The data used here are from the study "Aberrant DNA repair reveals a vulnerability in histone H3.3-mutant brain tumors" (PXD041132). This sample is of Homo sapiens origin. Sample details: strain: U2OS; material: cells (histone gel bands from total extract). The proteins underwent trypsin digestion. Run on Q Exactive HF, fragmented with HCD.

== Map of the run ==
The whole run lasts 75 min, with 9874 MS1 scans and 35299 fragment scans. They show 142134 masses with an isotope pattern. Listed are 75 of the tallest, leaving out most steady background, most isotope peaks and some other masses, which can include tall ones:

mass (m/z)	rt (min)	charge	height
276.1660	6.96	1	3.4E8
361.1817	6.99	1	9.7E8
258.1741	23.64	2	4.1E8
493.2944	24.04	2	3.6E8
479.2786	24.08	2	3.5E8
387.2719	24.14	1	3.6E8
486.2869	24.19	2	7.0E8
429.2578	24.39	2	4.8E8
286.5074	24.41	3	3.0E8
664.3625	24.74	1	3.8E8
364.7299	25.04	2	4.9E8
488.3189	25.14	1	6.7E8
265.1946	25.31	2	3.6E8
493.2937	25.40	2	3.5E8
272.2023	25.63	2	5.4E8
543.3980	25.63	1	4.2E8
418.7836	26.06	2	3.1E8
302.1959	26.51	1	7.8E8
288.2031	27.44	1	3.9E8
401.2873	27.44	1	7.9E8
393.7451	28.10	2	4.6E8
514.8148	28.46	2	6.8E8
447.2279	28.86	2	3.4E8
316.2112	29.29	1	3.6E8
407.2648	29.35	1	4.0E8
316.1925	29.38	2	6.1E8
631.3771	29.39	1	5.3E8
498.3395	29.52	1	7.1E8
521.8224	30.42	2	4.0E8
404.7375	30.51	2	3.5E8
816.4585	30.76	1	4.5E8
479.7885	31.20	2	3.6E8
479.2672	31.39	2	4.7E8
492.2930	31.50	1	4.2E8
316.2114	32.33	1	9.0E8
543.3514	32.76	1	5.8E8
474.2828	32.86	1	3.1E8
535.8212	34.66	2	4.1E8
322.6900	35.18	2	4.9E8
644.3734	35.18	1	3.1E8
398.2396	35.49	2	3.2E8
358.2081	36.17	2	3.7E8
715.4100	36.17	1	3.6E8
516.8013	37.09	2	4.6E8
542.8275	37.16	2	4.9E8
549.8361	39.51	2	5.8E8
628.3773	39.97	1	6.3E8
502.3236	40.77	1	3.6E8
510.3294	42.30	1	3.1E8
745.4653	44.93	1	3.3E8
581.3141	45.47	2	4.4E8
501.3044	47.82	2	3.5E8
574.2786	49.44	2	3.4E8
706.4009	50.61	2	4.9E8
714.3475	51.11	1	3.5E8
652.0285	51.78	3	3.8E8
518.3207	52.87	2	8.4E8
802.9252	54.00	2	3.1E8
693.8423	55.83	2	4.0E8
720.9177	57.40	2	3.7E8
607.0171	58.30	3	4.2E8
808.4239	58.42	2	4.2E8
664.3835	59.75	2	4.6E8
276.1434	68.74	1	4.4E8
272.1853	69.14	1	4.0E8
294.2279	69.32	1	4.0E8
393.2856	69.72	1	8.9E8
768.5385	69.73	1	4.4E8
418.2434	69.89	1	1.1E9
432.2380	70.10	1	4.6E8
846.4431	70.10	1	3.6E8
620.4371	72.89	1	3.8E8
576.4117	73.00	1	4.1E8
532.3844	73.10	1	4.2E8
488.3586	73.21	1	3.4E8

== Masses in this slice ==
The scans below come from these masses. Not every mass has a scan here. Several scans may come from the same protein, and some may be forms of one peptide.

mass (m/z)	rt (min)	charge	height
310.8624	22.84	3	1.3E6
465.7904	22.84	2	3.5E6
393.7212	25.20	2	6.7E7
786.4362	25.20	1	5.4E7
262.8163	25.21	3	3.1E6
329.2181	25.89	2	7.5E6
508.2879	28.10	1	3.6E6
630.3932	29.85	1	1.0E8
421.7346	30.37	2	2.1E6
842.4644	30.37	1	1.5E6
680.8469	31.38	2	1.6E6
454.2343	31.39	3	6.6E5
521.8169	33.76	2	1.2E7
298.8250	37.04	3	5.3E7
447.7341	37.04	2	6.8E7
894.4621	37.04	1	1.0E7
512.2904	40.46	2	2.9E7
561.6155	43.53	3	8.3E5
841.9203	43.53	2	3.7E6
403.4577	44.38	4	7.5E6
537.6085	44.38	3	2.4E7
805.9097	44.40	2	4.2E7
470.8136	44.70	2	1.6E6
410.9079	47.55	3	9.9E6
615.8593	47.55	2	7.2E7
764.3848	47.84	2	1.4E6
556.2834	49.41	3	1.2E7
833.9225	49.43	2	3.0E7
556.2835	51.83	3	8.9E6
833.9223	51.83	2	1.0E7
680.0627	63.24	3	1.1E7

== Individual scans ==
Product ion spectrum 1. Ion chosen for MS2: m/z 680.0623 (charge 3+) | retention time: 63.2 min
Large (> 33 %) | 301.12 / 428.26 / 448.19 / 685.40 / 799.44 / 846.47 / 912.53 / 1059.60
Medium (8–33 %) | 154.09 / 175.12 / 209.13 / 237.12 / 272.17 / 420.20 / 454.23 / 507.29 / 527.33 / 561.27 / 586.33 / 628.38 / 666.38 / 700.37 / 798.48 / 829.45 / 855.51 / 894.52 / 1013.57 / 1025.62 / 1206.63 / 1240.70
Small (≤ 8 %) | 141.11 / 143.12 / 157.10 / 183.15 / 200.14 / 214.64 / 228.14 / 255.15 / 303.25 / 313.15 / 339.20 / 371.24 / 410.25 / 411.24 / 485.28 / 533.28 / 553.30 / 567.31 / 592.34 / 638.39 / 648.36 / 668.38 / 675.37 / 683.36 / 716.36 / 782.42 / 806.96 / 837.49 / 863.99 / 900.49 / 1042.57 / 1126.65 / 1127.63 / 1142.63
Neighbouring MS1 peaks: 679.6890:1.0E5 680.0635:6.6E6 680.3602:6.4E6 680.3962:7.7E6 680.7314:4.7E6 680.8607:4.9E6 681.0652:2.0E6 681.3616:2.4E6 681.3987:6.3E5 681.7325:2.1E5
Fragment matches:
175.12: y1 +R
428.26: y4 +PVG
214.64: y4++
527.33: y5 +V
628.38: y6 +T
685.40: y7 +G
798.48: y8 +I
855.51: y9 +G
912.53: y10 +G
1025.62: y11 +I
567.31: b5
666.38: b6 +V
829.45: b7 +Y
1013.57: b8 +K[Propionyl]
507.29: b8++
1126.65: b9 +I
592.34: b10++ +G
1240.70: b11 +G
411.24: y4-NH3
837.49: y9-H2O
894.52: y10-H2O
183.15: a2
638.39: a6
157.10: internal VG
228.14: internal IGG
339.20: internal PLQ
454.23: internal PLQD
553.30: internal PLQDV
716.36: internal PLQDVY
Candidates: {"LPLQDVYK[Propionyl]IGGIGTVPVGR": "90%"}

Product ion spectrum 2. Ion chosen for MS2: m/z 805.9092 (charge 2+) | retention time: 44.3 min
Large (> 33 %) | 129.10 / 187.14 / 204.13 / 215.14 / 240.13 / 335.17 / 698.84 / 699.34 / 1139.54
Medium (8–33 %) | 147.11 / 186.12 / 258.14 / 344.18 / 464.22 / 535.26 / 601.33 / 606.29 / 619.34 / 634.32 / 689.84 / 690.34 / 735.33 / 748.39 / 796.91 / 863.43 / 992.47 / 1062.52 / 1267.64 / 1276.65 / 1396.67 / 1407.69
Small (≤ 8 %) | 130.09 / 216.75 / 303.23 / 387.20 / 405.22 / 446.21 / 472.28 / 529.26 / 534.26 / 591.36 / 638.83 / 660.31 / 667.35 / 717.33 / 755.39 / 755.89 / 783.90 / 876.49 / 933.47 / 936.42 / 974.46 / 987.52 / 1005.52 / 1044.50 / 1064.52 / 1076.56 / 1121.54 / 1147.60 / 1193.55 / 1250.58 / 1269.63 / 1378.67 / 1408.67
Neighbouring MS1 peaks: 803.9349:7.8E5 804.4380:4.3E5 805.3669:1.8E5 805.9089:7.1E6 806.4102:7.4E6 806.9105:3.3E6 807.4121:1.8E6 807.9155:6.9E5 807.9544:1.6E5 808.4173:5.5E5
Fragment matches:
147.11: y1 +K
204.13: y2 +G
335.17: y3 +M
464.22: y4 +E
535.26: y5 +A
606.29: y6 +A
735.33: y7 +E
863.43: y8 +K
992.47: y9 +E
1139.54: y10 +F
1267.64: y11 +K
634.32: y11++
1396.67: y12 +E
698.84: y12++
755.39: y13++ +I
215.14: b2 +TI
344.18: b3 +E
472.28: b4 +K
619.34: b5 +F
748.39: b6 +E
876.49: b7 +K
1005.52: b8 +E
1076.56: b9 +A
1147.60: b10 +A
1276.65: b11 +E
638.83: b11++
1407.69: b12 +M
129.10: y1-H2O
130.09: y1-NH3
186.12: y2-H2O
446.21: y4-H2O
717.33: y7-H2O
974.46: y9-H2O
1121.54: y10-H2O
1378.67: y12-H2O
689.84: y12-H2O++
690.34: y12-NH3++
601.33: b5-H2O
987.52: b8-H2O
187.14: a2
796.91: precursor-H2O++
240.13: internal EK-H2O
258.14: internal EK
387.20: internal EKF-H2O
405.22: internal EKF
534.26: internal EKFE
699.34: y12++ M+1
755.89: y13++ M+1
Candidates: {"TIEKFEKEAAEMGK": "99%"}

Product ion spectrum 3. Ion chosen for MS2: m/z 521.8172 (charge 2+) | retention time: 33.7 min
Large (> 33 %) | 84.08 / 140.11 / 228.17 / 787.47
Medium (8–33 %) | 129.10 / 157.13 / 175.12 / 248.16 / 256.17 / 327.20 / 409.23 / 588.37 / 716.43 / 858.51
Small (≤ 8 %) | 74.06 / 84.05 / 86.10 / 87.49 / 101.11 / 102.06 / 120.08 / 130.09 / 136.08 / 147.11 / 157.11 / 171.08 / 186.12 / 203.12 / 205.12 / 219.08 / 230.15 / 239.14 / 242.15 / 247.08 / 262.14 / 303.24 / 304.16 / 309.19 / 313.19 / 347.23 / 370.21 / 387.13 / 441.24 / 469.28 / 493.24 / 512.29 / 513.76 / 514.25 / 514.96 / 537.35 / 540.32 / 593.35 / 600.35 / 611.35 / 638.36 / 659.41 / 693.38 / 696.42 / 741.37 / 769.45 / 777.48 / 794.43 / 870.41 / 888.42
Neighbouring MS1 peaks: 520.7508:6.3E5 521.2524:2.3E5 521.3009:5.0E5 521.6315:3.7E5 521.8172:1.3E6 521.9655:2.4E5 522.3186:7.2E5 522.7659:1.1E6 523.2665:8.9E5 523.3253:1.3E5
Fragment matches:
147.11: y1 +K
248.16: y2 +T
347.23: y3 +V
588.37: y5 +GK[Propionyl]
659.41: y6 +A
716.43: y7 +G
787.47: y8 +A
858.51: y9 +A
256.17: b2 +K[Propionyl]A
327.20: b3 +A
512.29: b6 +GAG
129.10: y1-H2O
130.09: y1-NH3
230.15: y2-H2O
769.45: y8-H2O
239.14: b2-NH3
309.19: b3-H2O
157.13: a1
228.17: a2
242.15: internal GK[Propionyl]
313.19: internal AGK[Propionyl]
370.21: internal GAGK[Propionyl]
74.06: imm(T)
84.08: imm(K-NH3)
101.11: imm(K)
Candidates: {"K[Propionyl]AAGAGK[Propionyl]VTK": "85%"}

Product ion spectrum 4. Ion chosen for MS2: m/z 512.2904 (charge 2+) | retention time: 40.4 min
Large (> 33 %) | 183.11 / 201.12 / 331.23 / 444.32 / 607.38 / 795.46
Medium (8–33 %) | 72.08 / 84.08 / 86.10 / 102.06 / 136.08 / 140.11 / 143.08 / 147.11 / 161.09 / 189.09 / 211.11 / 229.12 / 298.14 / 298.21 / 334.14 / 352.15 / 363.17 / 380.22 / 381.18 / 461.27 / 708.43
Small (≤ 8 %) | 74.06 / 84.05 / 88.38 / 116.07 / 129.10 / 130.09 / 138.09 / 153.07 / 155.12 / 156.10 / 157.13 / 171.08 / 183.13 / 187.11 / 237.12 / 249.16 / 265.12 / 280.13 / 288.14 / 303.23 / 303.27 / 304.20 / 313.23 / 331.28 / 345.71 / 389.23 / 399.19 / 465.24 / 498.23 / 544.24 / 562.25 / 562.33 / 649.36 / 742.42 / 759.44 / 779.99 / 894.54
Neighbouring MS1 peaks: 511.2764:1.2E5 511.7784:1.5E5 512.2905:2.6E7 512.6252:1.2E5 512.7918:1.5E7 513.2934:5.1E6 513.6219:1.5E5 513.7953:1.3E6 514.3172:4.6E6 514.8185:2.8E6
Fragment matches:
147.11: y1 +K
331.23: y2 +K[Propionyl]
444.32: y3 +I
607.38: y4 +Y
304.20: y4++
708.43: y5 +T
795.46: y6 +S
229.12: b2 +EV
129.10: y1-H2O
130.09: y1-NH3
313.23: y2-H2O
345.71: y5-H2O++
389.23: y6-H2O++
211.11: b2-H2O
298.14: b3-H2O
399.19: b4-H2O
562.25: b5-H2O
102.06: a1
201.12: a2
161.09: internal ST-CO
171.08: internal ST-H2O
187.11: internal VS
189.09: internal ST
237.12: internal TY-CO
265.12: internal TY
298.21: internal IK[Propionyl]
334.14: internal STY-H2O
352.15: internal STY
465.24: internal STYI
72.08: imm(V)
74.06: imm(T)
84.05: imm(E-H2O)
84.08: imm(K-NH3)
86.10: imm(L/I)
136.08: imm(Y)
Candidates: {"EVSTYIK[Propionyl]K": "90%"}

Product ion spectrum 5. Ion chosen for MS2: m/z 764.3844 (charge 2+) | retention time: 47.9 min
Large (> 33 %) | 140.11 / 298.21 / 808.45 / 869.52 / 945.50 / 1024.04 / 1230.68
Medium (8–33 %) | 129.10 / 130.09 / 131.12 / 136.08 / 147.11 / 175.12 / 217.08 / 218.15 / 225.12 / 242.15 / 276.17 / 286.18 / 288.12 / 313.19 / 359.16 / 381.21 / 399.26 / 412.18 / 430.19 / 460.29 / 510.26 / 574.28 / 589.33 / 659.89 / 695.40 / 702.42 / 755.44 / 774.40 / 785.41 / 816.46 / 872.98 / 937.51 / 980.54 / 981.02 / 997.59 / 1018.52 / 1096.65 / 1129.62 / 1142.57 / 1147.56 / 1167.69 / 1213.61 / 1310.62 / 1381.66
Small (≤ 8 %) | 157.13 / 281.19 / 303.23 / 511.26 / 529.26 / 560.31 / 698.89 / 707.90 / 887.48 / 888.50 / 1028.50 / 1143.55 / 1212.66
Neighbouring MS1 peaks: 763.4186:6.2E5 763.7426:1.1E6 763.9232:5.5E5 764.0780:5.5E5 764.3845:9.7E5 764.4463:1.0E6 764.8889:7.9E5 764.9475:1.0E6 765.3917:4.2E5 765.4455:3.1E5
Fragment matches: none made
Candidates: not identified

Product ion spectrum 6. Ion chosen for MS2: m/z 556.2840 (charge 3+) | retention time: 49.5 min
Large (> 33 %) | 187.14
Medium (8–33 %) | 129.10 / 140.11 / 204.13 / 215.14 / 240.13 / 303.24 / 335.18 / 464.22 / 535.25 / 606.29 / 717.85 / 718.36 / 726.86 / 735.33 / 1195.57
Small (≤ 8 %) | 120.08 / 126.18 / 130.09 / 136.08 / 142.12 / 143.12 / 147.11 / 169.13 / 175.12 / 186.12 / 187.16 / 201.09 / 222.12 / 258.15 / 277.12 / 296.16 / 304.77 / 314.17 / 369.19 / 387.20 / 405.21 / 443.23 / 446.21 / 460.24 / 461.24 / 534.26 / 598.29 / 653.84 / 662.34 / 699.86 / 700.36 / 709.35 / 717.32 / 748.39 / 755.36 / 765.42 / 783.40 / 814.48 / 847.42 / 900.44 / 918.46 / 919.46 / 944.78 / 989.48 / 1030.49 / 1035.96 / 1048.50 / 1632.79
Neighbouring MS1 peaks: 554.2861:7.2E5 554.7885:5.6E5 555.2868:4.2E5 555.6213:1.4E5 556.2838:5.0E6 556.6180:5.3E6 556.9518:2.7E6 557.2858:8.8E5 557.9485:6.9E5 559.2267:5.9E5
Against scan 2, the neutral mass is about 56.03 Da heavier. Shared peaks include scan 2's b6, y1, y2, y3, y4, y5, y6 and y7. Shifted by that mass, divided by the ion's charge: that scan's y8 to 919.46, y9 to 1048.50, y10 to 1195.57, y11++ to 662.34, y12++ to 726.86.
Fragment matches:
147.11: y1 +K
204.13: y2 +G
335.18: y3 +M
464.22: y4 +E
535.25: y5 +A
606.29: y6 +A
735.33: y7 +E
919.46: y8 +K[Propionyl]
460.24: y8++
1048.50: y9 +E
1195.57: y10 +F
598.29: y10++
662.34: y11++ +K
726.86: y12++ +E
783.40: y13++ +I
215.14: b2 +TI
748.39: b6
129.10: y1-H2O
130.09: y1-NH3
186.12: y2-H2O
446.21: y4-H2O
717.32: y7-H2O
1030.49: y9-H2O
717.85: y12-H2O++
187.14: a2
201.09: internal EA
240.13: internal EK-H2O
258.15: internal EK
277.12: internal FE
296.16: internal EK[Propionyl]-H2O
314.17: internal EK[Propionyl]
387.20: internal EKF-H2O
405.21: internal EKF
443.23: internal FEK[Propionyl]-H2O
461.24: internal FEK[Propionyl]
120.08: imm(F)
Candidates: {"TIEKFEK[Propionyl]EAAEMGK": "90%"}

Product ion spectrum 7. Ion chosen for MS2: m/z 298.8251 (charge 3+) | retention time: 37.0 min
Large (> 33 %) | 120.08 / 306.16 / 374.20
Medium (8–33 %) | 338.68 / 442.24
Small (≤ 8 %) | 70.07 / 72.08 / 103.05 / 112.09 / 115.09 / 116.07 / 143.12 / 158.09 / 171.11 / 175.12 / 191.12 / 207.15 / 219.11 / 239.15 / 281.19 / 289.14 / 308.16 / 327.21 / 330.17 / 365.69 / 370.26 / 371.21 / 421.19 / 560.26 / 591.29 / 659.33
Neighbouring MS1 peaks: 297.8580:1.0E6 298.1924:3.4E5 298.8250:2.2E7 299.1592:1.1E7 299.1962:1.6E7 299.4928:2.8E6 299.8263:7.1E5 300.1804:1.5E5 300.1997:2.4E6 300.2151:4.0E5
Fragment matches:
175.12: y1 +R
306.16: y2 +M
421.19: y3 +D
289.14: y4++ +R
338.68: y5++ +V
374.20: y6++ +A
219.11: b2 +FA
158.09: y1-NH3
560.26: y4-NH3
659.33: y5-NH3
330.17: y5-NH3++
365.69: y6-NH3++
191.12: a2
143.12: internal AV-CO
171.11: internal AV
327.21: internal AVR
371.21: internal VRD
442.24: internal AVRD
72.08: imm(V)
112.09: imm(R-NH3)
120.08: imm(F)
Candidates: {"FAVRDMR": "99%"}

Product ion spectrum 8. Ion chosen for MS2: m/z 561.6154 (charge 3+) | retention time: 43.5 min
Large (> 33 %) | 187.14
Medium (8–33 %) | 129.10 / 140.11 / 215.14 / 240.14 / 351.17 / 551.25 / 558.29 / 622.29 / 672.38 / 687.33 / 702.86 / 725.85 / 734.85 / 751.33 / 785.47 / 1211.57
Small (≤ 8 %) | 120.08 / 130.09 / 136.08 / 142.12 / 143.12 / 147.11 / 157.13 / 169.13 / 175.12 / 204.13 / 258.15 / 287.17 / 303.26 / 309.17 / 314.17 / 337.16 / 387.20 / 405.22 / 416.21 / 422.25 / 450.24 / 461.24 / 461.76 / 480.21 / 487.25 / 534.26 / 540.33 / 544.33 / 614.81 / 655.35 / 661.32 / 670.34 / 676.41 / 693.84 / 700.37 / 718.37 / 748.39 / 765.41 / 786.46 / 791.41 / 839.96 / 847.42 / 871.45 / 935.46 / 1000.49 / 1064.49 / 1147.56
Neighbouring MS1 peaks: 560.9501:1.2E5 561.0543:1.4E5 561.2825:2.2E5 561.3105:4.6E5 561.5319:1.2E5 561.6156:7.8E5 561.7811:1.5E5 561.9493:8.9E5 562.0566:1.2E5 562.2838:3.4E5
Compared with scan 6, this peptide measures about 15.99 Da heavier. Shared peaks include scan 6's b2, b6, y1 and y2. Shifted by that mass: that scan's y3 to 351.17, y4 to 480.21, y5 to 551.25, y6 to 622.29, y7 to 751.33.
Fragment matches:
147.11: y1 +K
204.13: y2 +G
351.17: y3 +M[Oxidation]
480.21: y4 +E
551.25: y5 +A
622.29: y6 +A
751.33: y7 +E
935.46: y8 +K[Propionyl]
1064.49: y9 +E
1211.57: y10 +F
670.34: y11++ +K
734.85: y12++ +E
215.14: b2 +TI
748.39: b6
129.10: y1-H2O
130.09: y1-NH3
287.17: y3-CH4SO
416.21: y4-CH4SO
487.25: y5-CH4SO
687.33: y7-CH4SO
871.45: y8-CH4SO
1000.49: y9-CH4SO
1147.56: y10-CH4SO
661.32: y11-H2O++
702.86: y12-CH4SO++
725.85: y12-H2O++
558.29: b9-NH3++
187.14: a2
240.14: internal EK-H2O
258.15: internal EK
314.17: internal EK[Propionyl]
387.20: internal EKF-H2O
405.22: internal EKF
461.24: internal FEK[Propionyl]
534.26: internal EKFE
120.08: imm(F)
Candidates: {"TIEKFEK[Propionyl]EAAEM[Oxidation]GK": "90%"}

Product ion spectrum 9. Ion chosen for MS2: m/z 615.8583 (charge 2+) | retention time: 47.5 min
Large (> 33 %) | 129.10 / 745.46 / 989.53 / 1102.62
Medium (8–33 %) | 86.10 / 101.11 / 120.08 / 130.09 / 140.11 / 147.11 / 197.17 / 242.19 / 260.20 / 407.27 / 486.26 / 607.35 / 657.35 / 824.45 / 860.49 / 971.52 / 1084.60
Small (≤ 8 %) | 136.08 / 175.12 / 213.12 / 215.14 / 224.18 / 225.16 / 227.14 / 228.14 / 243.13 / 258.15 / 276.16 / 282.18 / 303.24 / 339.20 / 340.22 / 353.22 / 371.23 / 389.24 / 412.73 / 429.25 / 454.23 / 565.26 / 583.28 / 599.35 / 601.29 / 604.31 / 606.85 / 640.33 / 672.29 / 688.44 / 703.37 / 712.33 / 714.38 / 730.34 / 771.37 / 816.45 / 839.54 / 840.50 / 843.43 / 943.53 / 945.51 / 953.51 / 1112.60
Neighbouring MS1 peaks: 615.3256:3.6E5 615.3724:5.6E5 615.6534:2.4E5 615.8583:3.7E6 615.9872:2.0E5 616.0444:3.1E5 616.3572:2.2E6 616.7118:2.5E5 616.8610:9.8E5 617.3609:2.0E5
Fragment matches:
147.11: y1 +K
260.20: y2 +L
407.27: y3 +F
688.44: y5 +PK[Propionyl]
745.46: y6 +G
860.49: y7 +D
989.53: y8 +E
1102.62: y9 +L
242.19: b2 +KL
371.23: b3 +E
486.26: b4 +D
640.33: b6 +GP
824.45: b7 +K[Propionyl]
412.73: b7++
971.52: b8 +F
1084.60: b9 +L
129.10: y1-H2O
130.09: y1-NH3
224.18: b2-H2O
225.16: b2-NH3
353.22: b3-H2O
953.51: b8-H2O
101.11: a1
943.53: a8
606.85: precursor-H2O++
607.35: precursor-NH3++
215.14: internal LE-CO
243.13: internal LE
282.18: internal PK[Propionyl]
339.20: internal GPK[Propionyl]
429.25: internal PK[Propionyl]F
454.23: internal DGPK[Propionyl]
86.10: imm(L/I)
120.08: imm(F)
Candidates: {"KLEDGPK[Propionyl]FLK": "90%"}

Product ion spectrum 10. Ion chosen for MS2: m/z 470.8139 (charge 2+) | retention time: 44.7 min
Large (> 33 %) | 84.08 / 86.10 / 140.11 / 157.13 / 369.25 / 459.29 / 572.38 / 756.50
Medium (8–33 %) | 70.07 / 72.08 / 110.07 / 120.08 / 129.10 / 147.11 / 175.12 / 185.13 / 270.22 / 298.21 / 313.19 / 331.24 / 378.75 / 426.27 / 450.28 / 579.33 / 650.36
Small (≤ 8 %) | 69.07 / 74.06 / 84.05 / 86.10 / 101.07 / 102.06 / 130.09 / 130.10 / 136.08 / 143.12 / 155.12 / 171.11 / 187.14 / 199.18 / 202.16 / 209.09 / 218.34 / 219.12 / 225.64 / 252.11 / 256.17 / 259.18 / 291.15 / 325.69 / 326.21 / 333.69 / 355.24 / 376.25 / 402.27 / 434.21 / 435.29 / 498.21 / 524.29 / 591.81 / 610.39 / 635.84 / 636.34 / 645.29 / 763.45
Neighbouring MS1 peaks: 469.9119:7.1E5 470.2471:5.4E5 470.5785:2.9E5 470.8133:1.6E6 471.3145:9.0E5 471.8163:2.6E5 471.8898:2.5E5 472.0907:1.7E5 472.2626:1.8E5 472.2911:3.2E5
Fragment matches:
147.11: y1 +K
331.24: y2 +K[Propionyl]
402.27: y3 +A
459.29: y4 +G
572.38: y5 +L
756.50: y6 +K[Propionyl]
378.75: y6++
435.29: y7++ +L
185.13: b2 +AL
369.25: b3 +K[Propionyl]
610.39: b6 +LGA
129.10: y1-H2O
130.09: y1-NH3
157.13: a2
143.12: internal LG-CO
171.11: internal LG
256.17: internal AK[Propionyl]
270.22: internal LK[Propionyl]-CO
298.21: internal LK[Propionyl]
313.19: internal GAK[Propionyl]
355.24: internal K[Propionyl]LG
426.27: internal K[Propionyl]LGA
84.08: imm(K-NH3)
86.10: imm(L/I)
Candidates: {"ALK[Propionyl]LGAK[Propionyl]K": "90%"}

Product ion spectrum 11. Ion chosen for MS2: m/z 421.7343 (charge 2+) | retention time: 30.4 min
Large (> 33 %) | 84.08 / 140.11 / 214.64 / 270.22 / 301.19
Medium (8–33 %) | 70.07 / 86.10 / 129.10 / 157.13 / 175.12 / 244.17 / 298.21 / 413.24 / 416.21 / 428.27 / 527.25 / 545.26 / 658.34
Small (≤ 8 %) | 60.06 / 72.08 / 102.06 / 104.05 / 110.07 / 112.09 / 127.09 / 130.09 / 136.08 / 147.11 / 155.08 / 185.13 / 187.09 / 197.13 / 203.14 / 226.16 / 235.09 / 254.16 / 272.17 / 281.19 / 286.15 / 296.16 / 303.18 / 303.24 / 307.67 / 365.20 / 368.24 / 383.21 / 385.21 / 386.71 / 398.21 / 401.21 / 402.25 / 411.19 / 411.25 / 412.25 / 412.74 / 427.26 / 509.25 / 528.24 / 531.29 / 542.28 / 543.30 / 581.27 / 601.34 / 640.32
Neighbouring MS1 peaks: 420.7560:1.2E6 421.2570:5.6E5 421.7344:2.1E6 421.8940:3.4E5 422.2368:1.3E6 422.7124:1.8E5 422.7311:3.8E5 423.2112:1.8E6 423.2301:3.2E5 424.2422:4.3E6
Fragment matches:
147.11: y1 +K
244.17: y2 +P
301.19: y3 +G
416.21: y4 +D
545.26: y5 +E
658.34: y6 +L
298.21: b2 +K[Propionyl]L
427.26: b3 +E
542.28: b4 +D
129.10: y1-H2O
130.09: y1-NH3
226.16: y2-H2O
398.21: y4-H2O
527.25: y5-H2O
281.19: b2-NH3
157.13: a1
270.22: a2
127.09: internal GP-CO
155.08: internal GP
70.07: imm(P)
84.08: imm(K-NH3)
86.10: imm(L/I)
102.06: imm(E)
Candidates: {"K[Propionyl]LEDGPK": "90%"}

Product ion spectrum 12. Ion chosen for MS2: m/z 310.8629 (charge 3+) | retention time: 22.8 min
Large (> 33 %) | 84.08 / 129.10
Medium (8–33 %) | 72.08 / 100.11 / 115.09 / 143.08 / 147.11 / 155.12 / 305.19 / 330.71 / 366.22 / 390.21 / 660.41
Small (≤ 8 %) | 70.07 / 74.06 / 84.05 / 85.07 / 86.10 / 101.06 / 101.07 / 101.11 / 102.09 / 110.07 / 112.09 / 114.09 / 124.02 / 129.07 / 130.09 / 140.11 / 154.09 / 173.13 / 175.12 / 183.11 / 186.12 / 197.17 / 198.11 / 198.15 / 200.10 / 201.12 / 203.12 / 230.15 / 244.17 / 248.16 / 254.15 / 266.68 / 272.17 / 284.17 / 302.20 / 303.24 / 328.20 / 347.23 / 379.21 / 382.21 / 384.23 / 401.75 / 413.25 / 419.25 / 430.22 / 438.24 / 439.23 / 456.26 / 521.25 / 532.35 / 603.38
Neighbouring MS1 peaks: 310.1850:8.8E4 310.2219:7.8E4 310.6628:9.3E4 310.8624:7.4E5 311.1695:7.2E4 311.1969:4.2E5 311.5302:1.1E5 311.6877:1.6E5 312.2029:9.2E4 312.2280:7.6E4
Relative to scan 3, this peptide measures about 112.05 Da lighter. Shared peaks include scan 3's y1, y2 and y3.
Fragment matches:
147.11: y1 +K
74.06: y1++
248.16: y2 +T
347.23: y3 +V
532.35: y5 +GK
266.68: y5++
603.38: y6 +A
302.20: y6++
660.41: y7 +G
330.71: y7++
366.22: y8++ +A
401.75: y9++ +A
328.20: b4
456.26: b6 +AG
129.10: y1-H2O
130.09: y1-NH3
230.15: y2-H2O
183.11: b2-NH3
254.15: b3-NH3
382.21: b5-NH3
438.24: b6-H2O
439.23: b6-NH3
384.23: b9-NH3++
101.11: a1
305.19: precursor-NH3+++
200.10: internal AAG
72.08: imm(V)
84.08: imm(K-NH3)
Candidates: {"KAAGAGKVTK": "99%"}

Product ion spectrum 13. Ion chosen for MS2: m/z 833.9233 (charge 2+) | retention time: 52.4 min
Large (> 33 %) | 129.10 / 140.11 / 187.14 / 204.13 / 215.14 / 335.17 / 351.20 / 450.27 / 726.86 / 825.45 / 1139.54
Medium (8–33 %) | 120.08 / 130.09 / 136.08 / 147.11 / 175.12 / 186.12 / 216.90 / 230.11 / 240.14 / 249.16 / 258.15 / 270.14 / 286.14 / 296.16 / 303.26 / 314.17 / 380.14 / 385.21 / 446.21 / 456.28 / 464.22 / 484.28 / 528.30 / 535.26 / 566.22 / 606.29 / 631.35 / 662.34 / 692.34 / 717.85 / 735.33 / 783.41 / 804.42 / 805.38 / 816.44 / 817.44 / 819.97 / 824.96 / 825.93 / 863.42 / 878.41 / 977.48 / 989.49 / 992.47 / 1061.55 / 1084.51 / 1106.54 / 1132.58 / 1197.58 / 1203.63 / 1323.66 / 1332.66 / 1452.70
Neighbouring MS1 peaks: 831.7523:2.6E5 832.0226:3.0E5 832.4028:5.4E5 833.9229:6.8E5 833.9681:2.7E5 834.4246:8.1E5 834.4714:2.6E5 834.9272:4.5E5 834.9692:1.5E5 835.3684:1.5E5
Same neutral mass as scan 6, at another charge, but 3 min later. A modification may sit on another residue here, which would move the fragments between the two sites. Shared peaks include that scan's y3, y4, y5, y6, y7, y11++, y12++ and y13++.
Fragment matches:
147.11: y1 +K
204.13: y2 +G
335.17: y3 +M
464.22: y4 +E
535.26: y5 +A
606.29: y6 +A
735.33: y7 +E
863.42: y8 +K
992.47: y9 +E
1139.54: y10 +F
1323.66: y11 +K[Propionyl]
662.34: y11++
1452.70: y12 +E
726.86: y12++
783.41: y13++ +I
215.14: b2 +TI
528.30: b4 +EK[Propionyl]
804.42: b6 +FE
1061.55: b8 +KE
1132.58: b9 +A
1203.63: b10 +A
1332.66: b11 +E
129.10: y1-H2O
130.09: y1-NH3
186.12: y2-H2O
446.21: y4-H2O
717.85: y12-H2O++
187.14: a2
240.14: internal EK-H2O
258.15: internal EK
296.16: internal EK[Propionyl]-H2O
314.17: internal EK[Propionyl]
120.08: imm(F)
Candidates: {"TIEK[Propionyl]FEKEAAEMGK": "90%"}

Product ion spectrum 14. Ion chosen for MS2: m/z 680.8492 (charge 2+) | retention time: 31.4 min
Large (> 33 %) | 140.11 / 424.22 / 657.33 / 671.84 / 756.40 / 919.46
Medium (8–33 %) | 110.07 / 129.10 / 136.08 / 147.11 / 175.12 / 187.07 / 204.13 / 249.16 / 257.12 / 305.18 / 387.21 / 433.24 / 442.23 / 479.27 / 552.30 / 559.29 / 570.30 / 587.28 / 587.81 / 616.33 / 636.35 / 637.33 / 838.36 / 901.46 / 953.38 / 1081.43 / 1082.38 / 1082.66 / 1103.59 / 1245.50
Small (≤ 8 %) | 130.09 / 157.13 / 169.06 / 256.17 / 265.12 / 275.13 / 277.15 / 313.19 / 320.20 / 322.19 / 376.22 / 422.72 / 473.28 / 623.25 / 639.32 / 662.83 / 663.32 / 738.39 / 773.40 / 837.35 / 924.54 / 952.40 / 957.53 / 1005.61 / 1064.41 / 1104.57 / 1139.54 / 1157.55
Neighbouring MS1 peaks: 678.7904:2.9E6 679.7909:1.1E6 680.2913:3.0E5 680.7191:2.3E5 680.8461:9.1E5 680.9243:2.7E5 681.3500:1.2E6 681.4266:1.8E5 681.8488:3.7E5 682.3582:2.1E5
Fragment matches:
147.11: y1 +K
204.13: y2 +G
305.18: y3 +T
376.22: y4 +A
433.24: y5 +G
570.30: y6 +H
657.33: y7 +S
756.40: y8 +V
919.46: y9 +Y
1103.59: y10 +K[Propionyl]
552.30: y10++
587.81: y11++ +A
616.33: y12++ +G
187.07: b2 +EG
442.23: b4 +AK[Propionyl]
1157.55: b11
129.10: y1-H2O
130.09: y1-NH3
639.32: y7-H2O
738.39: y8-H2O
901.46: y9-H2O
169.06: b2-H2O
424.22: b4-H2O
587.28: b5-H2O
671.84: precursor-H2O++
256.17: internal AK[Propionyl]
313.19: internal GAK[Propionyl]
110.07: imm(H)
136.08: imm(Y)
Candidates: {"EGAK[Propionyl]YVSHGATGK": "90%"}

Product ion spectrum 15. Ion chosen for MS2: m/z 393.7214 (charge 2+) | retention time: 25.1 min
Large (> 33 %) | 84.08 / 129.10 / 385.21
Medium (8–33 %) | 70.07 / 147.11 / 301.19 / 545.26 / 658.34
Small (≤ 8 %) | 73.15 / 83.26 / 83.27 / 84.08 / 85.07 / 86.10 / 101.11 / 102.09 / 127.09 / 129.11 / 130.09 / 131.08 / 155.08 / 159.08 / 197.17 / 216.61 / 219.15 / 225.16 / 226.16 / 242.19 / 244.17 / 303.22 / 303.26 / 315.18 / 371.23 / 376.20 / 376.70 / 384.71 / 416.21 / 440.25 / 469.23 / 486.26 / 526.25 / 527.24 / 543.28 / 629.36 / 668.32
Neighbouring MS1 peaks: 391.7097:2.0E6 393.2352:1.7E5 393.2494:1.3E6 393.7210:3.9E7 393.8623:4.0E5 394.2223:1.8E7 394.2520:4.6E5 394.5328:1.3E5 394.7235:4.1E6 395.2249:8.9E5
Compared with scan 11, this peptide measures about 56.03 Da lighter. The peaks in common include scan 11's y1, y2, y3, y4, y5 and y6. Moved by the same mass: scan 11's b2 to 242.19, b3 to 371.23, b4 to 486.26.
Fragment matches:
147.11: y1 +K
244.17: y2 +P
301.19: y3 +G
416.21: y4 +D
545.26: y5 +E
658.34: y6 +L
242.19: b2 +KL
371.23: b3 +E
486.26: b4 +D
543.28: b5 +G
129.10: y1-H2O
130.09: y1-NH3
226.16: y2-H2O
527.24: y5-H2O
225.16: b2-NH3
469.23: b4-NH3
526.25: b5-NH3
101.11: a1
384.71: precursor-H2O++
385.21: precursor-NH3++
127.09: internal GP-CO
155.08: internal GP
70.07: imm(P)
84.08: imm(K-NH3)
86.10: imm(L/I)
Candidates: {"KLEDGPK": "99%"}

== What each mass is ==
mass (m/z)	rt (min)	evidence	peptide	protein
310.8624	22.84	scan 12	KAAGAGKVTK	EEF1A1 (or a close relative)
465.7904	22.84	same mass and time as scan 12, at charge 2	KAAGAGKVTK	EEF1A1 (or a close relative)
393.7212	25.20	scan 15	KLEDGPK	EEF1A1 (or a close relative)
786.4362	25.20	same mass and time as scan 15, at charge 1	KLEDGPK	EEF1A1 (or a close relative)
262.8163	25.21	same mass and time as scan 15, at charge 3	KLEDGPK	EEF1A1 (or a close relative)
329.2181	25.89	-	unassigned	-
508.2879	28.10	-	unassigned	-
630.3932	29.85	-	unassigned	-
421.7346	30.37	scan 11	K[Propionyl]LEDGPK	EEF1A1 (or a close relative)
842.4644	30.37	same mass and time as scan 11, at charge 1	K[Propionyl]LEDGPK	EEF1A1 (or a close relative)
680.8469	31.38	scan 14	EGAK[Propionyl]YVSHGATGK	ASS1
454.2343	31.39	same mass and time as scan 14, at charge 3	EGAK[Propionyl]YVSHGATGK	ASS1
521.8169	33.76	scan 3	K[Propionyl]AAGAGK[Propionyl]VTK	EEF1A1 (or a close relative)
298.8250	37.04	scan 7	FAVRDMR	EEF1A1 (or a close relative)
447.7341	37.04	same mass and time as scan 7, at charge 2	FAVRDMR	EEF1A1 (or a close relative)
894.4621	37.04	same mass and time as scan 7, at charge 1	FAVRDMR	EEF1A1 (or a close relative)
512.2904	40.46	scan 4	EVSTYIK[Propionyl]K	EEF1A1 (or a close relative)
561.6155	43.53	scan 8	TIEKFEK[Propionyl]EAAEM[Oxidation]GK	EEF1A1 (or a close relative)
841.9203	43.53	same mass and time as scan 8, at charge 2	TIEKFEK[Propionyl]EAAEM[Oxidation]GK	EEF1A1 (or a close relative)
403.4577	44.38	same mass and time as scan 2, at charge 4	TIEKFEKEAAEMGK	EEF1A1 (or a close relative)
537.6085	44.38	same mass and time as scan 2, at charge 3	TIEKFEKEAAEMGK	EEF1A1 (or a close relative)
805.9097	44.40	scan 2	TIEKFEKEAAEMGK	EEF1A1 (or a close relative)
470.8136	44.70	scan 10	ALK[Propionyl]LGAK[Propionyl]K	ASS1
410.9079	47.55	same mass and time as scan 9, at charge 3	KLEDGPK[Propionyl]FLK	EEF1A1 (or a close relative)
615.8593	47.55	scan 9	KLEDGPK[Propionyl]FLK	EEF1A1 (or a close relative)
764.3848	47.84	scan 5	unassigned	-
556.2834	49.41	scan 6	TIEKFEK[Propionyl]EAAEMGK	EEF1A1 (or a close relative)
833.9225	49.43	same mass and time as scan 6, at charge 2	TIEKFEK[Propionyl]EAAEMGK	EEF1A1 (or a close relative)
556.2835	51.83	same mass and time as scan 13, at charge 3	TIEK[Propionyl]FEKEAAEMGK	EEF1A1 (or a close relative)
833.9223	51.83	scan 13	TIEK[Propionyl]FEKEAAEMGK	EEF1A1 (or a close relative)
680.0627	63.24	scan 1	LPLQDVYK[Propionyl]IGGIGTVPVGR	EEF1A1 (or a close relative)

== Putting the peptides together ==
- Scans 1, 2, 3, 4, 6, 7, 8, 9, 11, 12, 13 and 15: 7 peptides of Elongation factor 1-alpha 1 (EEF1A1, P68104). These scans cover residues 38-51, 173-180, 248-266, 386-395, 424-430 and 444-453 of its 462 residues. Each could also come from a close relative.
- Scans 10 and 14: 2 peptides of Argininosuccinate synthase (ASS1, P00966). These scans cover residues 51-58 and 109-121 of its 412 residues.